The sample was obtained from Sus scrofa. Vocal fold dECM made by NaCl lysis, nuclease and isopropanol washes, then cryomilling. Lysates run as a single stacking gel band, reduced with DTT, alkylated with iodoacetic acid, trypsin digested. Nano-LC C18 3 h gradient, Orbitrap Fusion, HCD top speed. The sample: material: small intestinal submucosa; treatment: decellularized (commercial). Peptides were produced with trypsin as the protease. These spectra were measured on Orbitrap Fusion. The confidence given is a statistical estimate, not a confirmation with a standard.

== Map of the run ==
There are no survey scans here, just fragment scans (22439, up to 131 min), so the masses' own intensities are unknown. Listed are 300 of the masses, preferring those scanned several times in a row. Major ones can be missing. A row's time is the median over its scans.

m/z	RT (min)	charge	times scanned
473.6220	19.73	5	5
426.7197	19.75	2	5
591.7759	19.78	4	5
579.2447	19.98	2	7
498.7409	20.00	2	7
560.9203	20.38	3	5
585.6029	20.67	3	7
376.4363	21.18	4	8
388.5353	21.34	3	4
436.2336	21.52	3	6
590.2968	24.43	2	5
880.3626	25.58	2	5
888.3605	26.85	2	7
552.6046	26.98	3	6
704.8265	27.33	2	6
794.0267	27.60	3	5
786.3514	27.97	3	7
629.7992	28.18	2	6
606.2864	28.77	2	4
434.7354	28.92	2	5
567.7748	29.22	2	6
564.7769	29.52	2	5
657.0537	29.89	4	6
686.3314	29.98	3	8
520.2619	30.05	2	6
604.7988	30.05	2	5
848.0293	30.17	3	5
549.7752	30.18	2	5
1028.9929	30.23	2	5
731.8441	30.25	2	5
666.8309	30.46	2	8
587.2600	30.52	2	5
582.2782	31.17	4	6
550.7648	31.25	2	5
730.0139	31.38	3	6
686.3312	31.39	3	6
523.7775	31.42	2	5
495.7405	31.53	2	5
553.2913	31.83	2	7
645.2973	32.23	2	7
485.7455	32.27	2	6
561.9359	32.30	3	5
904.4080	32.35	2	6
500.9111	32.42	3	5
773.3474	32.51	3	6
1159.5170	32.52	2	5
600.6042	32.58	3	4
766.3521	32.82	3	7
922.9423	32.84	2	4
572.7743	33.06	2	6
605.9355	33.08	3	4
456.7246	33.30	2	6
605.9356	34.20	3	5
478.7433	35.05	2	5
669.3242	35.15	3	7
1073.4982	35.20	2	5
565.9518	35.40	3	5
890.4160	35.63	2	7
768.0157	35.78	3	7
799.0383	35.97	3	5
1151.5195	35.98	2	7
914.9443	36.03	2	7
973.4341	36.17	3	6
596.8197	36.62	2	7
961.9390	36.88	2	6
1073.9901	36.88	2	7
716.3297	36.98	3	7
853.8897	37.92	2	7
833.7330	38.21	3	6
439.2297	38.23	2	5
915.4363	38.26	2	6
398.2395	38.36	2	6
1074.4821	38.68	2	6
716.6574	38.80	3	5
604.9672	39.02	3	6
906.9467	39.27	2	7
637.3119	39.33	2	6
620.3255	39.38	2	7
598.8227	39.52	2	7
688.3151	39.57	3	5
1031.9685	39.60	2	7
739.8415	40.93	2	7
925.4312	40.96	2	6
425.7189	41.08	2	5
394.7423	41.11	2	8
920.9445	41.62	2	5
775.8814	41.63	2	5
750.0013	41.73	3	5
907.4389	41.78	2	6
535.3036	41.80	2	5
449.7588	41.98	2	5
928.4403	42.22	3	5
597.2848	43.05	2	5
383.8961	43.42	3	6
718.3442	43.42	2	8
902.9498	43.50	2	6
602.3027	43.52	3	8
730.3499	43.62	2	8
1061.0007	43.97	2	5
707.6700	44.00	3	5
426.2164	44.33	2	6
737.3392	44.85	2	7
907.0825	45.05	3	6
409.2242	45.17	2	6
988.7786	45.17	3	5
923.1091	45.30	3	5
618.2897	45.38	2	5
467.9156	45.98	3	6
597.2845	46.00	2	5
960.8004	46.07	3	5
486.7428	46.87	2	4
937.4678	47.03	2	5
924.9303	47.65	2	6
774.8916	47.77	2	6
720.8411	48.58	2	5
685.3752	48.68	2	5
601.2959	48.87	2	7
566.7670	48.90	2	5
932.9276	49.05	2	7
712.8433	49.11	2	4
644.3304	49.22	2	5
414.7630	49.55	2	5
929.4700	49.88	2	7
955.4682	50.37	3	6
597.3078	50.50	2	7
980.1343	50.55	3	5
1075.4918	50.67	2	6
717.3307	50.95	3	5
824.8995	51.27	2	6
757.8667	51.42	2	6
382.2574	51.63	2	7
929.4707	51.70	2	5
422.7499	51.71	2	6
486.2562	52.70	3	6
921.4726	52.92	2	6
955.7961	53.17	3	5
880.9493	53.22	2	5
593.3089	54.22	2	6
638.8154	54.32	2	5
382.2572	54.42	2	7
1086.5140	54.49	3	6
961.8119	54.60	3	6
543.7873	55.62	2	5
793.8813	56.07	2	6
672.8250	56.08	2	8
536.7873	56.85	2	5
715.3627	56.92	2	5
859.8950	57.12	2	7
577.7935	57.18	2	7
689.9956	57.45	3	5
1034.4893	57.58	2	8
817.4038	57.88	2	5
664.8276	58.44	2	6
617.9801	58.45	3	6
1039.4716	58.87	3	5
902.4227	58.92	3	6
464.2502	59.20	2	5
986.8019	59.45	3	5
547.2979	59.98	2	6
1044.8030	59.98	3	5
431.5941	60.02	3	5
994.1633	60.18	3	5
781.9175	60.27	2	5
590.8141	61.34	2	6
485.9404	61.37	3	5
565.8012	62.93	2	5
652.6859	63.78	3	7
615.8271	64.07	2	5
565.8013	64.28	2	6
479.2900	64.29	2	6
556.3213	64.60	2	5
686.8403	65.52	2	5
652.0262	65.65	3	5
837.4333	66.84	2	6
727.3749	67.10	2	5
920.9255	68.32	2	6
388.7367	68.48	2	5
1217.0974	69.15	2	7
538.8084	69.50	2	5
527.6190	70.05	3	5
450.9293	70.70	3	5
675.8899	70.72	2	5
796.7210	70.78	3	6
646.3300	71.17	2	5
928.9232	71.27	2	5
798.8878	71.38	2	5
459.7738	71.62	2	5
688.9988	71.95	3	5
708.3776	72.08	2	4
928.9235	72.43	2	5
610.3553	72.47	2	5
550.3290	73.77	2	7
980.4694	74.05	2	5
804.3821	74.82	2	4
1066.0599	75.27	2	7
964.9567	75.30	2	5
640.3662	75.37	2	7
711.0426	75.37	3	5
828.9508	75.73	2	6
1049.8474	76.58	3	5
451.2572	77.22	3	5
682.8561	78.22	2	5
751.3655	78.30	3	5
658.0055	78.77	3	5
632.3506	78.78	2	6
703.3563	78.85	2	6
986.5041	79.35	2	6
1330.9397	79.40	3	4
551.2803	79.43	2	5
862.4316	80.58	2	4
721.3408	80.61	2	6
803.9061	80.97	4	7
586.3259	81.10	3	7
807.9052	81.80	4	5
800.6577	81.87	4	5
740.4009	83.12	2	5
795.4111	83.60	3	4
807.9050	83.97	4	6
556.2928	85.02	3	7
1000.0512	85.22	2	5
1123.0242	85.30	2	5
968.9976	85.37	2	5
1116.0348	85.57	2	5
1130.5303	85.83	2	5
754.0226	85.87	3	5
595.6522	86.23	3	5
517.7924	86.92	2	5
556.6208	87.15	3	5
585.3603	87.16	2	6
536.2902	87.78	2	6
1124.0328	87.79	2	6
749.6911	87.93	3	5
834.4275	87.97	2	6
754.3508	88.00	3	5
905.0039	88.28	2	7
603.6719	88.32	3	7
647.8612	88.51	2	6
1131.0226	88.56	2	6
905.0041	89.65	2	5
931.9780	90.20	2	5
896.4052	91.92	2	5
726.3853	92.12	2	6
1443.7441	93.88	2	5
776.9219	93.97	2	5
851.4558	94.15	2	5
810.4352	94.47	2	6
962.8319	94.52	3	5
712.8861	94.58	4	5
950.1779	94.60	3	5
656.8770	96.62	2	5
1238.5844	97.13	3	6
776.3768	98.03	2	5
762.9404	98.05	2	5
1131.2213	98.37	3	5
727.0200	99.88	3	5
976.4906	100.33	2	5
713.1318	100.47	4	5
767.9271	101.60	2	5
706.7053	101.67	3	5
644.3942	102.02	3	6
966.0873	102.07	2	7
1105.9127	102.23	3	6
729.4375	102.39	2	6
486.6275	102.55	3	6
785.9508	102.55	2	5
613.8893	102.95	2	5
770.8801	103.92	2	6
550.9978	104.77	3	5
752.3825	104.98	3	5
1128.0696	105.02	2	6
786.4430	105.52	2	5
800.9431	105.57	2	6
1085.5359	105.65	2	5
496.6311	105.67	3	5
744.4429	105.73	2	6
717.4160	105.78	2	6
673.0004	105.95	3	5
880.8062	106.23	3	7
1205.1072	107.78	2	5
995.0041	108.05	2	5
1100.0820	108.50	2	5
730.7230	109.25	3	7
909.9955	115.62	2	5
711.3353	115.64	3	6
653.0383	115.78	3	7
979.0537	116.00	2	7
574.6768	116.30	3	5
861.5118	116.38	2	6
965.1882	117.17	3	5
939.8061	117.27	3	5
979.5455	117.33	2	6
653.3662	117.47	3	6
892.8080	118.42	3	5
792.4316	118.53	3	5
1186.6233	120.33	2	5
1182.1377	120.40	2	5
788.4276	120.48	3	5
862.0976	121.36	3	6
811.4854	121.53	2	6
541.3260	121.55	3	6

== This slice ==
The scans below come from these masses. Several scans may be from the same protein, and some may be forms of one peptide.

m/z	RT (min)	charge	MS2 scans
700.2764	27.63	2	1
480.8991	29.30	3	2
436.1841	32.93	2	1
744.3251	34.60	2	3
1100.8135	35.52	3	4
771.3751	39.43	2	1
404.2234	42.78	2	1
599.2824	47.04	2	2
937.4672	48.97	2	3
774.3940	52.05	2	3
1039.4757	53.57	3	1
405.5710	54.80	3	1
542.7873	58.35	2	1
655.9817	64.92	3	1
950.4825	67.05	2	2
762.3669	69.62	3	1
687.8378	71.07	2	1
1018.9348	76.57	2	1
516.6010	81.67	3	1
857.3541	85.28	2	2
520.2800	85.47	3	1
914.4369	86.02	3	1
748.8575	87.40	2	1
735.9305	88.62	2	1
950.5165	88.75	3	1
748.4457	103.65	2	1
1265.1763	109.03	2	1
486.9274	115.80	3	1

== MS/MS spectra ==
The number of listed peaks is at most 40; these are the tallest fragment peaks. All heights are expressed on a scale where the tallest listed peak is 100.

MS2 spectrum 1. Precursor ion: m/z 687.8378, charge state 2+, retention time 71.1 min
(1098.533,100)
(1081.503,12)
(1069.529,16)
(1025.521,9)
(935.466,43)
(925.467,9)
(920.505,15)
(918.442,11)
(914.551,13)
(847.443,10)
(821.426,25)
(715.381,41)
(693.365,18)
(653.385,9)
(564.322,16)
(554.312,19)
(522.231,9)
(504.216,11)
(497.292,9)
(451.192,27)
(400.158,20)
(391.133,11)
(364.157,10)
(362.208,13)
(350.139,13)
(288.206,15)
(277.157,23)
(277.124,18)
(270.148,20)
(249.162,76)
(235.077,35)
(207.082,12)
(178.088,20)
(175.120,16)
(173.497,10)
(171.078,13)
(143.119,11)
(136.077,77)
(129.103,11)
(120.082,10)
Peak annotations: 1098.53 y8, 136.08 imm(Y), 249.16 a2, 935.47 y7, 821.43 y6, 277.16 b2, 693.37 y5, 277.12 EF internal, 564.32 y4, 175.12 y1, 288.21 y2, 1081.50 y8-NH3, 918.44 y7-NH3, 120.08 imm(F)
ID: YIYNQEEFLR
Posterior probability: 99%
From: SLA class II histocompatibility antigen, DQ haplotype D beta chain (P15983)

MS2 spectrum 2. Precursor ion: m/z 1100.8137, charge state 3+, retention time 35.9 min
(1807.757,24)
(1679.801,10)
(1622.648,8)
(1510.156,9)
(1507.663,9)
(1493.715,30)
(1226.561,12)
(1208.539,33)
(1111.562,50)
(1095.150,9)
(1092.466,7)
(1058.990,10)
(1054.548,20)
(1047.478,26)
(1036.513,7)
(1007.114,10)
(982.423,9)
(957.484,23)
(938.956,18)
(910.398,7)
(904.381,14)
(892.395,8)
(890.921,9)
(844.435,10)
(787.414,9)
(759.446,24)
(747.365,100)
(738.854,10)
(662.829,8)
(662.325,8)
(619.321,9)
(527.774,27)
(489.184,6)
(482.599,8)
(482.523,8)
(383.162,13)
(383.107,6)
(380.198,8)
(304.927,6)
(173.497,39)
Peak annotations: 747.37 y16(2+), 1111.56 y12, 1208.54 b14, 1493.72 y16, 527.77 y11(2+), 1807.76 b20, 957.48 y10, 1054.55 y11, 904.38 b20(2+), 383.16 P(+15.99)GPD internal, 844.44 y9, 738.85 y16-NH3(2+), 1095.15 p-NH3(3+), 787.41 y8, 619.32 y6, 662.83 y14(2+) isotope, 662.33 y14(2+)
ID: GPAGP(+15.99)P(+15.99)GGP(+15.99)GDKGDP(+15.99)GEDGQP(+15.99)GPDGPP(+15.99)GPAGTTGQR
Posterior probability: 20%
Also possible: GP(+15.99)AGPP(+15.99)GGP(+15.99)GDKGDP(+15.99)GEDGQP(+15.99)GPDGPP(+15.99)GPAGTTGQR (20%)
From: Collagen type V alpha 2 chain (COL5A2, A0A8D0XNT6), if the peptide is right

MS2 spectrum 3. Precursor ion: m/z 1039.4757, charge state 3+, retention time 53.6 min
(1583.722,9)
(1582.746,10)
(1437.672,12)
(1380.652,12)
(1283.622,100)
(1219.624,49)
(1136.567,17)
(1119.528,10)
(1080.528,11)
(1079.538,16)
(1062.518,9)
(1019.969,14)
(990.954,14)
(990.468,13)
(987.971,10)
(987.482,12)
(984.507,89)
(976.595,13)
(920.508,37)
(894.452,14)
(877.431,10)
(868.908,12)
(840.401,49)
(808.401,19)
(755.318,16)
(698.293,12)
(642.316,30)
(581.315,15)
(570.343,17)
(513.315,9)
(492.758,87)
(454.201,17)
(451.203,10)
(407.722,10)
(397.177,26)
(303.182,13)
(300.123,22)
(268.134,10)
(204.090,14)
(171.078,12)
Peak annotations: 1283.62 y13, 984.51 y10, 492.76 y10(2+), 1219.62 y13-CH4SO, 840.40 y17(2+), 920.51 y10-CH4SO, 642.32 y13(2+), 397.18 PP(+15.99)GE internal, 300.12 P(+15.99)GE internal, 808.40 y17-CH4SO(2+), 1136.57 b13, 570.34 y6, 1079.54 b12, 581.32 b6, 894.45 b9, 990.95 y20(2+), 303.18 y3, 1380.65 b15, 868.91 y18(2+), 1437.67 b16, 171.08 GP(+15.99) internal, 1119.53 b13-NH3, 1582.75 y16, 407.72 y8(2+), 268.13 GPP(+15.99) internal, 877.43 b9-NH3, 513.32 y5, 1062.52 b12-NH3
ID: GPQGLQGQQGGAGP(+15.99)MGPP(+15.99)GEP(+15.99)GEP(+15.99)GPM(+15.99)GPIGAR
Posterior probability: 15%
Also possible: GPQGLQGQQGGAGPM(+15.99)GPP(+15.99)GEP(+15.99)GEP(+15.99)GPM(+15.99)GPIGAR (10%); GPQGLQGQQGGAGP(+15.99)MGPP(+15.99)GEP(+15.99)GEP(+15.99)GP(+15.99)MGPIGAR (10%)
From: Collagen type V alpha 2 chain (COL5A2, A0A8D0XNT6), if the peptide is right

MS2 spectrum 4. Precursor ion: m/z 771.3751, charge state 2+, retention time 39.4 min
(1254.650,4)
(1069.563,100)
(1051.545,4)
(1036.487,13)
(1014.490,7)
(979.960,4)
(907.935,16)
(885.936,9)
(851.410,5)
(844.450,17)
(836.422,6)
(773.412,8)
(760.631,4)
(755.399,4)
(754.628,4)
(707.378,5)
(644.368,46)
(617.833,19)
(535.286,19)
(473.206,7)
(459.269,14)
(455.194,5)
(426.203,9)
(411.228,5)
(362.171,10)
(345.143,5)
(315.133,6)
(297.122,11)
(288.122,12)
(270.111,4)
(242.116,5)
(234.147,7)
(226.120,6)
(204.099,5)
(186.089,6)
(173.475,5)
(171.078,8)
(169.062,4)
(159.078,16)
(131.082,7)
Peak annotations: 1069.56 y10, 644.37 y6, 535.29 y10(2+), 844.45 y8, 159.08 b2, 288.12 b3, 297.12 EGQ-H2O internal, 426.20 PQAE internal, 773.41 y7, 234.15 y2, 473.21 b5, 131.08 a2, 186.09 GQ internal, 315.13 EGQ internal, 226.12 QP internal, 345.14 b4, 411.23 EPAL internal, 455.19 b5-H2O, 1051.55 y10-H2O, 755.40 y7-H2O, 270.11 b3-H2O, 1254.65 y12
ID: SAEGQPQAEPALESK
Posterior probability: 99%
From: Caveolae associated protein 3 (CAVIN3, A0A4X1SF55)

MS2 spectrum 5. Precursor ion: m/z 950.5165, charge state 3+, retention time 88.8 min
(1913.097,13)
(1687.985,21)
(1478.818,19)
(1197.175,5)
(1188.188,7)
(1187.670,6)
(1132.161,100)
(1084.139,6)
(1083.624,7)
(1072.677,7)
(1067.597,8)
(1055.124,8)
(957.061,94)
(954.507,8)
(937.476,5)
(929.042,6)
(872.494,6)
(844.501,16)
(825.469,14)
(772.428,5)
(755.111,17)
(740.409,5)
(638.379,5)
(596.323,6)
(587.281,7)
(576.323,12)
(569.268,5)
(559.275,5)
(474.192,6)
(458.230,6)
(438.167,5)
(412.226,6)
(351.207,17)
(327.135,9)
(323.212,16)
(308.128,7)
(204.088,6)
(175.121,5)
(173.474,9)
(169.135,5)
Peak annotations: 1132.16 y24(2+), 957.06 y20(2+), 1687.99 y17, 351.21 PGPV internal, 844.50 y17(2+), 1913.10 y20, 327.14 b4-H2O, 1055.12 y22(2+), 1083.62 y23(2+), 587.28 b6, 1072.68 y10, 458.23 b5, 1187.67 y25-H2O(2+), 937.48 b10, 569.27 b6-H2O
ID: GESALEPGPVPGAPAGGPVHAVTVVTLLEK
Posterior probability: 60%
From: Caveolae associated protein 3 (CAVIN3, A0A4X1SF55), if the peptide is right

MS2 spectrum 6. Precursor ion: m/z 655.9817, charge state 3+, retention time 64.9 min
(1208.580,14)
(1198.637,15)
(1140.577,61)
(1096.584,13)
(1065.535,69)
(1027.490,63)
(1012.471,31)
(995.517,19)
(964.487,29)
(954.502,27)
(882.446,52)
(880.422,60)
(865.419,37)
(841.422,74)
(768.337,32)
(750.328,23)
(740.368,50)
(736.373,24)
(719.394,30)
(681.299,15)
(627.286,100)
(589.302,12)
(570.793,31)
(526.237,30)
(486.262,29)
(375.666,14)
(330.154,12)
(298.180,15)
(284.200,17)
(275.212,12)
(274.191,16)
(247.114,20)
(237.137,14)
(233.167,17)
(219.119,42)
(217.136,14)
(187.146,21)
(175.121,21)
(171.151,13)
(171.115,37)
Peak annotations: 627.29 y5, 841.42 y7, 740.37 y6, 865.42 y15(2+), 768.34 b7, 1012.47 b9, 526.24 y4, 954.50 y8, 750.33 b7-H2O, 175.12 y1, 681.30 b6, 1198.64 y10, 237.14 b2, 1208.58 b11-H2O, 375.67 b7-H2O(2+)
ID: VHSENNSPFLTITSM(+31.99)TR
Posterior probability: 85%
From: Dolichyl-diphosphooligosaccharide--protein glycosyltransferase subunit 1 (RPN1, Q9GMB0)

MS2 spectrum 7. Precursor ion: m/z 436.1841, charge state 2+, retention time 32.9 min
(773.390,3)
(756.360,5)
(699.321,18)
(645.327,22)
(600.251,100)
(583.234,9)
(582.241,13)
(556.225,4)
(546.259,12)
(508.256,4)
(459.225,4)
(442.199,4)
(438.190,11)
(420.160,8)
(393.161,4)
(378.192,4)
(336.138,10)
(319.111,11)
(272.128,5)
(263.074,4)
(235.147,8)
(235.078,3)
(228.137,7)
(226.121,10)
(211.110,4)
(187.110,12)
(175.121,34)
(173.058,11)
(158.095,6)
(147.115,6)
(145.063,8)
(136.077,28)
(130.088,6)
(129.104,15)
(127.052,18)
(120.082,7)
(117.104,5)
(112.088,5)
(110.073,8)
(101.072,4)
Peak annotations: 600.25 y4, 175.12 y1, 136.08 imm(Y), 699.32 y5, 582.24 y4-H2O, 173.06 b2, 319.11 y2-NH3, 336.14 y2, 145.06 a2, 420.16 y3-NH3, 158.10 y1-NH3, 112.09 imm(R-NH3), 272.13 b3, 263.07 TC(+58.01) internal, 235.08 TC(+58.01)-CO internal
ID: GDVYTC(+58.01)R
Posterior probability: 90%
From: SLA class II histocompatibility antigen, DQ haplotype D beta chain (P15983)

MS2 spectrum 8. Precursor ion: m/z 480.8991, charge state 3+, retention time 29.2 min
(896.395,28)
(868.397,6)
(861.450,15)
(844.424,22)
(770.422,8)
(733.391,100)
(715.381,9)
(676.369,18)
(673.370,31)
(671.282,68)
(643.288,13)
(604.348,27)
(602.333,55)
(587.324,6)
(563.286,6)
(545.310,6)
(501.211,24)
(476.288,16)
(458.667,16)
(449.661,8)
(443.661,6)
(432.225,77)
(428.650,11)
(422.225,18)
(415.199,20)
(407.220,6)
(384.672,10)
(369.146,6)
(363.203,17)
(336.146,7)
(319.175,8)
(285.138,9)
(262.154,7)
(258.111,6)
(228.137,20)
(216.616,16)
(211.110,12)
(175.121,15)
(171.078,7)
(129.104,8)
Peak annotations: 432.23 y4, 671.28 b7, 602.33 y6, 673.37 y7, 896.40 b10, 501.21 b5, 415.20 y4-NH3, 216.62 y4(2+), 175.12 y1, 643.29 a7, 384.67 b8(2+), 319.18 y3, 770.42 y8, 262.15 y2, 171.08 P(+15.99)G internal, 336.15 b7(2+), 868.40 a10, 545.31 y5, 258.11 P(+15.99)GS internal
ID: GDRGDP(+15.99)GPAGLP(+15.99)GSR
Posterior probability: 70%
From: Collagen type V alpha 2 chain (COL5A2, A0A8D0XNT6), if the peptide is right

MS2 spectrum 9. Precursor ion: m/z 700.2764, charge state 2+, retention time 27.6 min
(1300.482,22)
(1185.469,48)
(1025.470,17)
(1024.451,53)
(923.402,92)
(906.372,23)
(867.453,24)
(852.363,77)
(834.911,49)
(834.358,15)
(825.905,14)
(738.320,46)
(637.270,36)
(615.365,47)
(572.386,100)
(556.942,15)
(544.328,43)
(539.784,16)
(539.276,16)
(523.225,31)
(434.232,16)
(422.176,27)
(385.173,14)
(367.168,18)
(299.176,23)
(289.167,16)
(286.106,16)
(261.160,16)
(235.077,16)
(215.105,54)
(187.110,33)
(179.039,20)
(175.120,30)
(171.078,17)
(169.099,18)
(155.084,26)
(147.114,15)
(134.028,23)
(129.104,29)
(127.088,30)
Peak annotations: 923.40 y8, 852.36 y7, 215.11 b2, 1024.45 y9, 1185.47 y10, 738.32 y6, 637.27 y5, 187.11 a2, 523.23 y4, 129.10 y1-H2O, 422.18 y3, 906.37 y8-NH3, 261.16 y2, 834.36 y7-H2O, 147.11 y1
ID: VDC(+58.01)TANTNTC(+58.01)NK
Posterior probability: 99%
From: Protein disulfide-isomerase (grp-58, E1CAJ5)

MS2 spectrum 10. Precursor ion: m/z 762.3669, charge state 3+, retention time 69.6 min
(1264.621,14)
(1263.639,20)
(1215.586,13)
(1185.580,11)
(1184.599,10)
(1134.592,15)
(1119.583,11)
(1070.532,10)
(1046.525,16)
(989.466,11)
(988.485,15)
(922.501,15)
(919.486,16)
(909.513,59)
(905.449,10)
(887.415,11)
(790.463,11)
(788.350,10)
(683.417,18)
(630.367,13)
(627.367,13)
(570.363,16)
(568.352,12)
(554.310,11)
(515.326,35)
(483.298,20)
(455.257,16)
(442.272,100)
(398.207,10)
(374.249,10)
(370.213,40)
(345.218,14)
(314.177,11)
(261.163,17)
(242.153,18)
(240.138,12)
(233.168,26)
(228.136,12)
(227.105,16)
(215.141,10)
Peak annotations: 442.27 y4, 909.51 y8, 683.42 y6, 455.26 y8(2+), 345.22 y3, 1215.59 b10, 887.42 b7, 1070.53 y9, 788.35 b6
ID: KFTTM(+31.99)M(+15.99)VTLNC(+58.01)PELQPPTK
Posterior probability: 35%
From: Gremlin-1 (GREM1, A0A8D0UBV4), if the peptide is right

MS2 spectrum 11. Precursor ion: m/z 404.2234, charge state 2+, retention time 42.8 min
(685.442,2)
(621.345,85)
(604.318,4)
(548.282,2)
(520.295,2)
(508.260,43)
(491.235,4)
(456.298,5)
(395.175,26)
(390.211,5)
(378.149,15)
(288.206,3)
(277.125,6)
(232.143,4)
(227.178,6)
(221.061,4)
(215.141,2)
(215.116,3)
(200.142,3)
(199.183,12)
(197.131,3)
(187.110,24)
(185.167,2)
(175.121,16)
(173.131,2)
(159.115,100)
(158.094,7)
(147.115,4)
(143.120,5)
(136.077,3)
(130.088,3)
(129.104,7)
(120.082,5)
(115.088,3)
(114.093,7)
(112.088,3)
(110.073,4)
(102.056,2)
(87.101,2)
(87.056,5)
Peak annotations: 159.12 a2, 621.35 y5, 508.26 y4, 395.18 y3, 187.11 b2, 175.12 y1, 378.15 y3-NH3, 199.18 LI-CO internal, 158.09 y1-NH3, 277.13 IM(+31.99) internal, 227.18 LI internal, 390.21 LIM(+31.99) internal, 232.14 y2, 604.32 y5-NH3, 221.06 M(+31.99)G internal, 491.24 y4-NH3, 112.09 imm(R-NH3), 215.12 y2-NH3
ID: SVLIM(+31.99)GR
Posterior probability: 90%
From: glutamine--fructose-6-phosphate transaminase (isomerizing) (GFAT1, E1U318)

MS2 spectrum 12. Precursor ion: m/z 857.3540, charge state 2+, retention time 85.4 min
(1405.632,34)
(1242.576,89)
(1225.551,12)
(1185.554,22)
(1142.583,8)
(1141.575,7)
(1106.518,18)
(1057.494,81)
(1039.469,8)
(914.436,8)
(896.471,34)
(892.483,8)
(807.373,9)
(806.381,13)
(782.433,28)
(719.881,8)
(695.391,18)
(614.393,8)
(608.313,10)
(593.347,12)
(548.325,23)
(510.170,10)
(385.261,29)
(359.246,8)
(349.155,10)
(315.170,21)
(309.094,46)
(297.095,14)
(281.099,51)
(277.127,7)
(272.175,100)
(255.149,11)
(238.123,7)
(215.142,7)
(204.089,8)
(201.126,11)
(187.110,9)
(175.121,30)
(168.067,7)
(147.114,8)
Peak annotations: 272.18 y2, 1242.58 y10, 1057.49 y8, 281.10 a2, 309.09 b2, 896.47 y7, 1405.63 y11, 175.12 y1, 385.26 y3, 782.43 y6, 548.33 y4, 1185.55 y9, 695.39 y5, 1225.55 y10-NH3, 255.15 y2-NH3, 349.16 YGQ internal, 510.17 C(+58.01)YGQ internal, 1039.47 y8-H2O
ID: FC(+58.01)YGQC(+58.01)NSFYIPR
Posterior probability: 99%
From: Gremlin-1 (GREM1, A0A8D0UBV4)

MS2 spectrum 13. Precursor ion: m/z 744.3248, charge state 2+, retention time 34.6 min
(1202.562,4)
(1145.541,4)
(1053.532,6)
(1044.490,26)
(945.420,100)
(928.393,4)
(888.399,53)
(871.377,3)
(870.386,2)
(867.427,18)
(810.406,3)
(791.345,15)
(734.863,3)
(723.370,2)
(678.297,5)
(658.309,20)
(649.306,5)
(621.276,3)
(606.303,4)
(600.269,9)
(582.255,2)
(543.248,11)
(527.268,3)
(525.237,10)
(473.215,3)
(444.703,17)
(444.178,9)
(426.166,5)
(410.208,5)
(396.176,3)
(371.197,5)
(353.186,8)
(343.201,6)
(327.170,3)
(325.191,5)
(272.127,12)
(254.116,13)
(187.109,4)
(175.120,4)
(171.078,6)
Peak annotations: 945.42 y9, 888.40 y8, 1044.49 y10, 658.31 y13(2+), 444.70 y8(2+), 791.35 y7, 254.12 P(+15.99)GT-H2O internal, 272.13 P(+15.99)GT internal, 543.25 b6, 525.24 b6-H2O, 444.18 b5, 600.27 b7, 171.08 P(+15.99)G internal, 371.20 P(+15.99)GTV internal, 426.17 b5-H2O, 649.31 y13-H2O(2+), 678.30 y6, 1145.54 y11, 175.12 y1, 928.39 y9-NH3, 1202.56 y12, 396.18 y7(2+), 871.38 y8-NH3, 473.22 y9(2+), 621.28 y5, 870.39 y8-H2O, 582.26 b7-H2O
ID: GDP(+15.99)GTVGPP(+15.99)GP(+15.99)M(+15.99)GER
Posterior probability: 75%
From: Collagen type V alpha 2 chain (COL5A2, A0A8D0XNT6), if the peptide is right

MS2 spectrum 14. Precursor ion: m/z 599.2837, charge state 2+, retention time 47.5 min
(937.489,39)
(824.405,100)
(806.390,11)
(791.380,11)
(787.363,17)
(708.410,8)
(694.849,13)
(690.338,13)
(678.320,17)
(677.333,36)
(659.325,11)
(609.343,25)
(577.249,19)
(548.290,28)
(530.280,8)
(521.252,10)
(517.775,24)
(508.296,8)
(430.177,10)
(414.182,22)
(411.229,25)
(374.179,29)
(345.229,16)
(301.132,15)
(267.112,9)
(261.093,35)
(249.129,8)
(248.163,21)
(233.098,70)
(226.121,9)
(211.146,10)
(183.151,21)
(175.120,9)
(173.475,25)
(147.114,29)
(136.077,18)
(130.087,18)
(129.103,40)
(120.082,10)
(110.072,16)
Peak annotations: 824.41 y6, 233.10 a2, 129.10 y1-H2O, 937.49 y7, 677.33 y5, 261.09 b2, 147.11 y1, 374.18 b3, 548.29 y4, 411.23 y3, 517.78 y8(2+), 414.18 FEH internal, 248.16 y2, 183.15 PL-CO internal, 577.25 FEHY internal, 136.08 imm(Y), 130.09 y1-NH3, 110.07 imm(H), 301.13 HY internal, 659.33 y5-H2O, 806.39 y6-H2O, 211.15 PL internal, 120.08 imm(F), 430.18 EHY internal, 521.25 b4, 267.11 EH internal, 530.28 y4-H2O
ID: M(+31.99)PLFEHYTK
Posterior probability: 90%
From: Cytosol aminopeptidase (LAP3, P28839)

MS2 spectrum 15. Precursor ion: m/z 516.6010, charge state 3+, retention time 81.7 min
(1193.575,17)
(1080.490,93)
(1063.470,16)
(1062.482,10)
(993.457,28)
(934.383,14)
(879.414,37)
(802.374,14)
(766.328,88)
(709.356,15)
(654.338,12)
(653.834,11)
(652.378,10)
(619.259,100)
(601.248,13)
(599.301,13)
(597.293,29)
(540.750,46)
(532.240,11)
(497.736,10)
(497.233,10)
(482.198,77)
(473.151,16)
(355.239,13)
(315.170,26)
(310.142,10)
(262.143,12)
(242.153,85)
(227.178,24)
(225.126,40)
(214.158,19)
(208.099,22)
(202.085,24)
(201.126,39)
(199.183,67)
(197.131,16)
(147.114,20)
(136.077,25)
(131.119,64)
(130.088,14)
Peak annotations: 619.26 y5, 1080.49 y9, 766.33 y6, 242.15 b2, 482.20 y4, 199.18 LL-CO internal, 540.75 y9(2+), 225.13 b2-NH3, 201.13 LS internal, 879.41 y7, 597.29 y10(2+), 993.46 y8, 315.17 LSN internal, 227.18 LL internal, 202.09 SN internal, 147.11 y1, 214.16 a2, 1193.58 y10, 1063.47 y9-NH3, 473.15 HGM(+31.99)D internal, 709.36 y12-NH3(2+), 130.09 y1-NH3, 601.25 y5-H2O, 355.24 b3, 654.34 y11(2+) isotope, 262.14 y2, 653.83 y11(2+), 532.24 y9-NH3(2+), 497.74 y8(2+) isotope, 497.23 y8(2+), 652.38 b6-NH3, 1062.48 y9-H2O
ID: LQLLSNLFHGM(+31.99)DK
Posterior probability: 85%
From: Eukaryotic translation initiation factor 3 subunit M (EIF3M, A0A8D0MDK4)

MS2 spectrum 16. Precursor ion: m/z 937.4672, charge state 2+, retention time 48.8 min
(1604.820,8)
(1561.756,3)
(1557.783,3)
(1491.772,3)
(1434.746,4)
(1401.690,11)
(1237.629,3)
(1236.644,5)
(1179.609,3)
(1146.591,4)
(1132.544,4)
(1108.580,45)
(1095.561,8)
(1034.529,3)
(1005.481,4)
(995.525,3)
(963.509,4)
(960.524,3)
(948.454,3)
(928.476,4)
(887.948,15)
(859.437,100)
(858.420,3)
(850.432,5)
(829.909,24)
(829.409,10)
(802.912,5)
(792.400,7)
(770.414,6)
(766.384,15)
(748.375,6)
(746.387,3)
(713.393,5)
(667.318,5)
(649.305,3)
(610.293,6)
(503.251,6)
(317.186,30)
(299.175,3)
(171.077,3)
Peak annotations: 859.44 y19(2+), 1108.58 y12, 317.19 y3, 766.38 b9, 887.95 y20(2+), 1604.82 y18, 503.25 y5, 770.41 y8, 748.38 b9-H2O, 802.91 y18(2+), 1236.64 y14, 850.43 y19-H2O(2+), 713.39 y7, 928.48 p-H2O(2+), 1434.75 y16, 1179.61 y13, 1557.78 b18, 299.18 y3-H2O, 1491.77 y17, 995.53 y11, 746.39 y17(2+), 171.08 GP(+15.99) internal
ID: VGP(+15.99)P(+15.99)GPTGAP(+15.99)GPAGPLGEP(+15.99)GK
Posterior probability: 75%
From: Collagen type V alpha 2 chain (COL5A2, A0A8D0XNT6), if the peptide is right

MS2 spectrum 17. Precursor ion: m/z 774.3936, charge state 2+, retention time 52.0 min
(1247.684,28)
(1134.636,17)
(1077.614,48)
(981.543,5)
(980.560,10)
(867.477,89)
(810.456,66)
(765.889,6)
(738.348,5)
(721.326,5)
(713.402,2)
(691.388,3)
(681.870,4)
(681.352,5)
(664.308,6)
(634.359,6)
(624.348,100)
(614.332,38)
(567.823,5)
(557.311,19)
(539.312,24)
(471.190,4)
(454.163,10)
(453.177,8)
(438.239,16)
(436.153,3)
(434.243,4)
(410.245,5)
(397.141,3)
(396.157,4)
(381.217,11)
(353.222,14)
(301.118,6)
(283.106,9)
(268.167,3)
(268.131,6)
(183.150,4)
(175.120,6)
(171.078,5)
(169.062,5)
Peak annotations: 624.35 y13(2+), 867.48 y9, 810.46 y8, 1077.61 y11, 614.33 y6, 1247.68 y13, 539.31 y11(2+), 557.31 y5, 1134.64 y12, 438.24 P(+15.99)GPLG internal, 381.22 P(+15.99)GPL internal, 980.56 y10, 454.16 b5-NH3, 283.11 b3-H2O, 453.18 b5-H2O, 765.89 p-NH3(2+), 268.13 P(+15.99)GP internal, 301.12 b3, 175.12 y1, 171.08 P(+15.99)G internal, 567.82 y12(2+), 721.33 b8-NH3, 738.35 b8, 169.06 b2-H2O, 396.16 b4-H2O, 434.24 y9(2+), 471.19 b5, 268.17 GPL internal, 397.14 b4-NH3, 713.40 y7
ID: EGNP(+15.99)GPLGPVGP(+15.99)P(+15.99)GVR
Posterior probability: 75%
From: Collagen type V alpha 2 chain (COL5A2, A0A8D0XNT6), if the peptide is right

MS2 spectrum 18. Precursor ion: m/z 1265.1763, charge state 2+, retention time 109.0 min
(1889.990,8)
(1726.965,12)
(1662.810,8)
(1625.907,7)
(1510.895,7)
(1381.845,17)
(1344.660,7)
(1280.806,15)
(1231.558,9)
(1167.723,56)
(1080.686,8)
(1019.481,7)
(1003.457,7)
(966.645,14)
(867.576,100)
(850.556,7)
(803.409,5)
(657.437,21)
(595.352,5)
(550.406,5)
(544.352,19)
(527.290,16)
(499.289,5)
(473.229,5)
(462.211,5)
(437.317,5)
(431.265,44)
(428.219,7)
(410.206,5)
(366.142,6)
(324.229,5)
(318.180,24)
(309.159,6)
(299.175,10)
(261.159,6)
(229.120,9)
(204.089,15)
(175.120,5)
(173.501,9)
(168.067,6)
Peak annotations: 867.58 y8, 1167.72 y11, 431.27 y4, 318.18 y3, 657.44 y6, 544.35 y5, 1381.85 y13, 527.29 b5, 1280.81 y12, 966.65 y9, 1726.97 y16, 299.18 LNA internal, 229.12 b2, 1231.56 b11-H2O, 1080.69 y10, 1889.99 y17, 1662.81 b15, 428.22 ELNA internal, 1510.90 y14, 850.56 y8-NH3, 1019.48 b9, 1344.66 b12-H2O, 1625.91 y15, 261.16 y2, 499.29 a5, 324.23 PIL internal, 437.32 PILI internal, 550.41 PILIL internal, 803.41 b7
ID: VELNALM(+31.99)TDETISNVPILILGNK
Posterior probability: 90%
From: Small COPII coat GTPase SAR1A (SAR1A, Q52NJ3)

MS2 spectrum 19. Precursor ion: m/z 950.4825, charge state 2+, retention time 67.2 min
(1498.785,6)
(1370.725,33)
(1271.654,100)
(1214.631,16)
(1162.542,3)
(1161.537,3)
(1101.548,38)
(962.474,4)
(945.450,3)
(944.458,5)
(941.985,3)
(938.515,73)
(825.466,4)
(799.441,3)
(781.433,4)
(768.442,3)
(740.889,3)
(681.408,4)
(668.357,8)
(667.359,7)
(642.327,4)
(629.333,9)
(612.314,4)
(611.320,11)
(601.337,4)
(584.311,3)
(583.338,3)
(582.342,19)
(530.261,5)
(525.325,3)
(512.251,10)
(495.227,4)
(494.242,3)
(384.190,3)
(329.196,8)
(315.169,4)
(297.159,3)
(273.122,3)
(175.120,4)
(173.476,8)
Peak annotations: -
ID: no peptide assigned

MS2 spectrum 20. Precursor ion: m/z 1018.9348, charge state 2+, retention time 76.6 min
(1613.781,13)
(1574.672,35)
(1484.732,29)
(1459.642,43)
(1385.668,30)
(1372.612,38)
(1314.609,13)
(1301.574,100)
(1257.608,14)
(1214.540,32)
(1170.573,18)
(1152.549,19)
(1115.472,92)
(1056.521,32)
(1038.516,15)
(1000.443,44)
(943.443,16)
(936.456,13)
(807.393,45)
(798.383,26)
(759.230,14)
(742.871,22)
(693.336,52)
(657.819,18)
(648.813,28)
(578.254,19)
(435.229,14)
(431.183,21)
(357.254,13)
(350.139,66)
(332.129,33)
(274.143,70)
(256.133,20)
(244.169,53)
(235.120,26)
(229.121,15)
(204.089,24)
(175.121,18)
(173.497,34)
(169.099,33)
Peak annotations: 1301.57 y11, 1115.47 y9, 350.14 b3, 244.17 y2, 1000.44 y8, 1459.64 y13, 1372.61 y12, 1574.67 y14, 332.13 b3-H2O, 1214.54 y10, 798.38 y6, 431.18 SDLD internal, 578.25 b5, 229.12 DL internal, 357.25 y3
ID: FSDLDSASVDSDM(+31.99)YDLPK
Posterior probability: 85%
From: LEM domain-containing protein (A0A8D0N109)

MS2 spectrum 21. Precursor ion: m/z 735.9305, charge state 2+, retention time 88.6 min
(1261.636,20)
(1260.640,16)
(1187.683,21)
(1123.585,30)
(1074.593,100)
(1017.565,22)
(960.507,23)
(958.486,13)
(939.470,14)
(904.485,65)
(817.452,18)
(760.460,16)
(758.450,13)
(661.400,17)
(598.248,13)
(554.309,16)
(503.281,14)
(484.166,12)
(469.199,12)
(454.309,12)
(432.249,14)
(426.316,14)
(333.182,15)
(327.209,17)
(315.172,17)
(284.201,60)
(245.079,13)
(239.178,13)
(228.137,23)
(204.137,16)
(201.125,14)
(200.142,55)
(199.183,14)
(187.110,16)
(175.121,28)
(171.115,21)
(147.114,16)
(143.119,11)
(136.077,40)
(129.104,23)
Peak annotations: 1074.59 y11, 904.49 y9, 284.20 b3, 129.10 y1-H2O, 1017.57 y10, 1187.68 y12, 171.12 b2, 817.45 y8, 315.17 y3-H2O, 204.14 y2, 147.11 y1, 187.11 y2-NH3, 333.18 y3, 426.32 a5, 201.13 LS internal, 432.25 y4, 454.31 b5, 143.12 a2
ID: LGLLGLSNSLAVEGK
Posterior probability: 99%
From: Peroxisomal multifunctional enzyme type 2 (A0A8D1VGU5)

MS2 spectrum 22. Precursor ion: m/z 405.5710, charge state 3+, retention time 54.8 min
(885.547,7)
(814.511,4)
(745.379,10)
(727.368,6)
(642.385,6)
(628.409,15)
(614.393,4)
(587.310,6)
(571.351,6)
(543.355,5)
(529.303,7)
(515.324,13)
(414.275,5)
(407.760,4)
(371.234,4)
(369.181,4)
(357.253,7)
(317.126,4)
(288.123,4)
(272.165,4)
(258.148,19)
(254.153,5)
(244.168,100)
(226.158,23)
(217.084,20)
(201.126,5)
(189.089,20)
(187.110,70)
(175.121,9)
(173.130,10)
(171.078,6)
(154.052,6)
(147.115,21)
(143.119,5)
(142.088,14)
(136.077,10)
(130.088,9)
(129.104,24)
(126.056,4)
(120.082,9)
Peak annotations: 244.17 y2, 129.10 y1-H2O, 226.16 y2-H2O, 147.12 y1, 217.08 SE internal, 189.09 SE-CO internal, 258.15 AK(+58.01) internal, 628.41 y6, 515.32 y5, 173.13 a2, 130.09 y1-NH3, 357.25 y3, 885.55 y8, 587.31 b5, 414.28 y4, 254.15 LTG-H2O internal, 201.13 b2, 272.17 LTG internal, 288.12 SEA internal, 814.51 y7, 407.76 y7(2+), 371.23 AK(+58.01)L internal
ID: ISEAK(+58.01)LTGIPK
Posterior probability: 75%
From: Biglycan (Fragments) (BGN, Q9GKQ6), if the peptide is right

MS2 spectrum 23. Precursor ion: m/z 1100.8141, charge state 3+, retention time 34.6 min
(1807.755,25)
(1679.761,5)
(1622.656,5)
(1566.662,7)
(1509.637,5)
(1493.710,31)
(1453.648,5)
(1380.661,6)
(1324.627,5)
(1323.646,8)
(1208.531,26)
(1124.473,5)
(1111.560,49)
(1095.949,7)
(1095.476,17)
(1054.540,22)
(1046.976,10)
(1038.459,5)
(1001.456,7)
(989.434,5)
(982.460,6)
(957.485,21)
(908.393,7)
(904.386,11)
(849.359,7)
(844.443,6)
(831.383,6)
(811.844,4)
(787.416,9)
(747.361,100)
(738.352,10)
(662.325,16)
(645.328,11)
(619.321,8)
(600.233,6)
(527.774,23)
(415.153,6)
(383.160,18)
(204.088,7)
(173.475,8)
Peak annotations: 747.36 y16(2+), 1111.56 y12, 1493.71 y16, 1208.53 b14, 1807.76 b20, 527.77 y11(2+), 1054.54 y11, 957.49 y10, 383.16 P(+15.99)GPD internal, 1095.48 y23-H2O(2+), 662.33 y14(2+), 904.39 b20(2+), 1046.98 y22(2+), 738.35 y16-H2O(2+), 787.42 y8, 1323.65 y14, 619.32 y6, 908.39 b11, 844.44 y9, 1380.66 y15, 600.23 P(+15.99)GEDGQ internal, 415.15 DP(+15.99)GE internal, 831.38 y18-NH3(2+), 1038.46 y22-NH3(2+), 811.84 b18(2+)
ID: GP(+15.99)AGPP(+15.99)GGP(+15.99)GDKGDP(+15.99)GEDGQP(+15.99)GPDGPP(+15.99)GPAGTTGQR
Posterior probability: 15%
Also possible: GPAGP(+15.99)P(+15.99)GGP(+15.99)GDKGDP(+15.99)GEDGQP(+15.99)GPDGPP(+15.99)GPAGTTGQR (15%)
From: Collagen type V alpha 2 chain (COL5A2, A0A8D0XNT6), if the peptide is right

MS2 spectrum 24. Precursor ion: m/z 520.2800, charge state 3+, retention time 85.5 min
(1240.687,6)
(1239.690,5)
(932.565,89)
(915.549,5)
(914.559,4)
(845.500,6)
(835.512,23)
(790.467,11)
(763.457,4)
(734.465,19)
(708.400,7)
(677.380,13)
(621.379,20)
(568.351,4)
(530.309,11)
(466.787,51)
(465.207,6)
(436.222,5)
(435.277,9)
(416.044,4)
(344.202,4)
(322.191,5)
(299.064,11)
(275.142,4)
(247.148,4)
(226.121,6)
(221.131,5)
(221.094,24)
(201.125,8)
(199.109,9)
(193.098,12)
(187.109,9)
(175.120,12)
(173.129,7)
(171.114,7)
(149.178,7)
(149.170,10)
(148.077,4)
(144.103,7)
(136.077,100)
Peak annotations: 136.08 imm(Y), 932.57 y7, 466.79 y7(2+), 221.09 b2, 835.51 y6, 621.38 y4, 734.47 y5, 175.12 y1, 193.10 a2, 435.28 y3, 187.11 VS internal, 199.11 PT internal, 171.11 PT-CO internal, 1240.69 y10 isotope, 322.19 y2, 1239.69 y10, 915.55 y7-NH3, 914.56 y7-H2O
ID: YGVSGYPTLK(+58.01)IFR
Posterior probability: 75%
From: Protein disulfide-isomerase (grp-58, E1CAJ5), if the peptide is right

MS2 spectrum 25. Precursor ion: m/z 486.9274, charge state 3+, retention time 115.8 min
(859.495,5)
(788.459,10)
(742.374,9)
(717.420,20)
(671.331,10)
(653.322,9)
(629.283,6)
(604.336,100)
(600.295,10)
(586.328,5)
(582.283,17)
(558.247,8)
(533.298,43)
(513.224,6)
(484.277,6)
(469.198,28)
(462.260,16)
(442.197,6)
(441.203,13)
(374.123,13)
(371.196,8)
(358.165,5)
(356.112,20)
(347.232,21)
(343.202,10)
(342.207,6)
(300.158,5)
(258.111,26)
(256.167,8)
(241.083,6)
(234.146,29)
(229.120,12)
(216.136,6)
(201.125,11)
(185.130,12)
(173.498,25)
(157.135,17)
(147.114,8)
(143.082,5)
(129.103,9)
Peak annotations: 604.34 y6, 533.30 y5, 234.15 y2, 469.20 b4-H2O, 258.11 AAD internal, 347.23 y3, 356.11 b3-H2O, 717.42 y7, 157.14 LA-CO internal, 582.28 b5-H2O, 462.26 y4, 374.12 b3, 185.13 LA internal, 229.12 DL internal, 201.13 LS internal, 671.33 b6, 788.46 y8, 600.30 b5, 653.32 b6-H2O, 129.10 y1-H2O, 742.37 b7, 371.20 IAAD internal, 147.11 y1, 256.17 LAA internal, 216.14 y2-H2O, 241.08 b2-H2O, 342.21 DLL internal, 143.08 AA internal, 859.50 y9, 358.17 EDL internal, 586.33 y6-H2O, 300.16 ADL internal
ID: EEDLLAAIAADLSK
Posterior probability: 99%
From: Aldehyde dehydrogenase family 3 member A2 (A0A8D1HL72)

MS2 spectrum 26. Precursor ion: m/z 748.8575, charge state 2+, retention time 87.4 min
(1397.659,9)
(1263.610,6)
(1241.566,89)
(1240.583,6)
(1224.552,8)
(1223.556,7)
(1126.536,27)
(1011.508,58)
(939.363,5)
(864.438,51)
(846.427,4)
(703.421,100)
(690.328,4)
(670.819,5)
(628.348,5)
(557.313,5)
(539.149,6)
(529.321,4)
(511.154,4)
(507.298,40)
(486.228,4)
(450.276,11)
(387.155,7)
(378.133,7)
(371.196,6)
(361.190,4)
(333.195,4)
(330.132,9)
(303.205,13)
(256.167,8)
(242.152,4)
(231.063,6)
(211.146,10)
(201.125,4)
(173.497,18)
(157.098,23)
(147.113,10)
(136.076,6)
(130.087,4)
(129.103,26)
Peak annotations: 703.42 y7, 1241.57 y11, 1011.51 y9, 864.44 y8, 507.30 y5, 1126.54 y10, 129.10 a2, 157.10 b2, 303.21 y3, 450.28 y4, 147.11 y1, 330.13 VN(+0.98)D internal, 1397.66 y13, 1224.55 y11-H2O isotope, 256.17 b3, 1223.56 y11-H2O, 387.16 GVN(+0.98)D internal, 378.13 N(+0.98)DF internal, 231.06 N(+0.98)D internal, 371.20 b4, 539.15 N(+0.98)DFC(+58.01) internal, 557.31 PVGFGV internal, 670.82 y12(2+), 130.09 y1-NH3, 690.33 y13-H2O(2+), 361.19 VGFG internal, 486.23 b5
ID: VGVN(+0.98)DFC(+58.01)PVGFGVK
Posterior probability: 99%
From: Biglycan (Fragments) (BGN, Q9GKQ6)

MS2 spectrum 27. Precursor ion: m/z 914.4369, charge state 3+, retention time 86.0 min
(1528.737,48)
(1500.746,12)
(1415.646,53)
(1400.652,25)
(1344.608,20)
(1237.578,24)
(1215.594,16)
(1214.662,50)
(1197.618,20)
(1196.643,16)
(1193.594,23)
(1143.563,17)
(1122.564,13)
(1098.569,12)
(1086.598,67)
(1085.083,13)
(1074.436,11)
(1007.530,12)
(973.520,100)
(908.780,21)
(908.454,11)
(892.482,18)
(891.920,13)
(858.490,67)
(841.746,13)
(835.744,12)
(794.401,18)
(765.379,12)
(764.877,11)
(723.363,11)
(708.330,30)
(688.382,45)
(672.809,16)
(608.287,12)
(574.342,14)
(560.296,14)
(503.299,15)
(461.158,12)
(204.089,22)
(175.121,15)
Peak annotations: 1528.74 y13, 1400.65 y12, 1237.58 y11, 1193.59 y21(2+), 908.78 p-NH3(3+), 892.48 y8, 175.12 y1, 1122.56 y10, 841.75 y22(3+), 1007.53 y9, 765.38 y13(2+) isotope, 1098.57 b10, 908.45 p-H2O(3+), 764.88 y13(2+)
ID: FAHTNVESLVDKYDDDGEGITLFR
Posterior probability: 90%
From: Protein disulfide-isomerase (grp-58, E1CAJ5)

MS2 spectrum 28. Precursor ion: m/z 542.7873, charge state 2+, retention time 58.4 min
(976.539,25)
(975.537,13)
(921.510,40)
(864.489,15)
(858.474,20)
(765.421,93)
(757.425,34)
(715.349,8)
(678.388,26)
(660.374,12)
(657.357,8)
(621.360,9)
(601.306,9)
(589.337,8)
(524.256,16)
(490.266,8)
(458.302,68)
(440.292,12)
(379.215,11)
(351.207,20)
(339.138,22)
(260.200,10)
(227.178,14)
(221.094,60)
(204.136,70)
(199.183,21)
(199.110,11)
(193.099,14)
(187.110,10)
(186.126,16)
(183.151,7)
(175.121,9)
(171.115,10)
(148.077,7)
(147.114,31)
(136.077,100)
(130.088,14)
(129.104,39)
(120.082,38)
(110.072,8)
Peak annotations: 136.08 imm(Y), 765.42 y7, 458.30 y4, 221.09 b2, 921.51 y9, 129.10 y1-H2O, 147.11 y1, 678.39 y6, 864.49 y8, 193.10 a2, 130.09 y1-NH3, 440.29 y4-H2O, 660.37 y6-H2O, 199.11 PT internal, 187.11 VS internal, 171.12 PT-CO internal, 260.20 y2, 621.36 y5
ID: YGVSGYPTLK
Posterior probability: 99%
From: Protein disulfide-isomerase (grp-58, E1CAJ5)
Apparently also in the isolation window: LITPAVVSER (2+, m/z 542.82): 175.12 y1, 227.18 b2, 490.27 y4, 589.34 y5, 757.43 y7, 858.47 y8

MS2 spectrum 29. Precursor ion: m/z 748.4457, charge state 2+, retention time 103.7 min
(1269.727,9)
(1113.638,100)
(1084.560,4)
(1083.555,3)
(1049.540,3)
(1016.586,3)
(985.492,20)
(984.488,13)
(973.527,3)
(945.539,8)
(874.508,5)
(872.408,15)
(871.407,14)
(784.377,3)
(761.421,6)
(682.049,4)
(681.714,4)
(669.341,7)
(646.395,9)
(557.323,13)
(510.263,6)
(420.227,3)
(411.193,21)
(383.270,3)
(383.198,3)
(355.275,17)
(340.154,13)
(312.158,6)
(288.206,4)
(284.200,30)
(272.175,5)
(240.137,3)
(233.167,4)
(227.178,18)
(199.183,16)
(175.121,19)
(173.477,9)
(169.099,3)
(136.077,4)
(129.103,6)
Peak annotations: 1113.64 y11, 284.20 b3, 175.12 y1, 227.18 b2, 355.28 a4, 199.18 a2, 557.32 y11(2+), 1269.73 y13, 646.40 y6, 945.54 y9, 761.42 y7, 874.51 y8, 169.10 PA internal, 383.27 b4, 1016.59 y10, 240.14 PAA internal, 420.23 y4
ID: LIGVPAALDLITSGR
Posterior probability: 99%
From: Peroxisomal bifunctional enzyme (EHHADH, A0A8D1PFI4)

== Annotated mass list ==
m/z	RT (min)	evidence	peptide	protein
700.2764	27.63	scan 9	VDC(+58.01)TANTNTC(+58.01)NK	grp-58
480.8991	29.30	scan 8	GDRGDP(+15.99)GPAGLP(+15.99)GSR (uncertain)	COL5A2, if the peptide is right
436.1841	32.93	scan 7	GDVYTC(+58.01)R	SLA class II histocompatibility antigen, DQ haplotype D beta chain (P15983)
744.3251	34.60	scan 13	GDP(+15.99)GTVGPP(+15.99)GP(+15.99)M(+15.99)GER (uncertain)	COL5A2, if the peptide is right
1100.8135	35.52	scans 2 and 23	GPAGP(+15.99)P(+15.99)GGP(+15.99)GDKGDP(+15.99)GEDGQP(+15.99)GPDGPP(+15.99)GPAGTTGQR (only a guess)	COL5A2, if the peptide is right
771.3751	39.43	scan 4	SAEGQPQAEPALESK	CAVIN3
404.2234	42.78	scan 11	SVLIM(+31.99)GR	GFAT1
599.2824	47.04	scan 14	M(+31.99)PLFEHYTK	LAP3
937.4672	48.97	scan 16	VGP(+15.99)P(+15.99)GPTGAP(+15.99)GPAGPLGEP(+15.99)GK (uncertain)	COL5A2, if the peptide is right
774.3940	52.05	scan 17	EGNP(+15.99)GPLGPVGP(+15.99)P(+15.99)GVR (uncertain)	COL5A2, if the peptide is right
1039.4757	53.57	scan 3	GPQGLQGQQGGAGP(+15.99)MGPP(+15.99)GEP(+15.99)GEP(+15.99)GPM(+15.99)GPIGAR (only a guess)	COL5A2, if the peptide is right
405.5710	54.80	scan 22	ISEAK(+58.01)LTGIPK (uncertain)	BGN, if the peptide is right
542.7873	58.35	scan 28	YGVSGYPTLK	grp-58
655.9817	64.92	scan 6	VHSENNSPFLTITSM(+31.99)TR	RPN1
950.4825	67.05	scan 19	no label	-
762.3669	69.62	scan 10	KFTTM(+31.99)M(+15.99)VTLNC(+58.01)PELQPPTK (only a guess)	GREM1, if the peptide is right
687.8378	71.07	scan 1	YIYNQEEFLR	SLA class II histocompatibility antigen, DQ haplotype D beta chain (P15983)
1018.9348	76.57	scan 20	FSDLDSASVDSDM(+31.99)YDLPK	LEM domain-containing protein (A0A8D0N109)
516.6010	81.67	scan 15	LQLLSNLFHGM(+31.99)DK	EIF3M
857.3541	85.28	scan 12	FC(+58.01)YGQC(+58.01)NSFYIPR	GREM1
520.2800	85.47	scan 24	YGVSGYPTLK(+58.01)IFR (uncertain)	grp-58, if the peptide is right
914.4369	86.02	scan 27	FAHTNVESLVDKYDDDGEGITLFR	grp-58
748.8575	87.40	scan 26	VGVN(+0.98)DFC(+58.01)PVGFGVK	BGN
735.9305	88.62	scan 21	LGLLGLSNSLAVEGK	Peroxisomal multifunctional enzyme type 2 (A0A8D1VGU5)
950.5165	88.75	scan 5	GESALEPGPVPGAPAGGPVHAVTVVTLLEK (uncertain)	CAVIN3, if the peptide is right
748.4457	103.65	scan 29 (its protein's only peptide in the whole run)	LIGVPAALDLITSGR	EHHADH (rests on one peptide)
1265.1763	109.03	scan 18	VELNALM(+31.99)TDETISNVPILILGNK	SAR1A
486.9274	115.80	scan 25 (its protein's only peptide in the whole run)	EEDLLAAIAADLSK	Aldehyde dehydrogenase family 3 member A2 (A0A8D1HL72) (rests on one peptide)

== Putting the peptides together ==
- Scans 1 and 7: 2 peptides of SLA class II histocompatibility antigen, DQ haplotype D beta chain (P15983). These scans cover residues 59-68 and 197-203 of its 258 residues.
- Scans 9, 27 and 28: 3 peptides of Protein disulfide-isomerase (grp-58, E1CAJ5). These scans cover residues 83-104 and 184-207 of its 505 residues. Scan 24 may belong here too.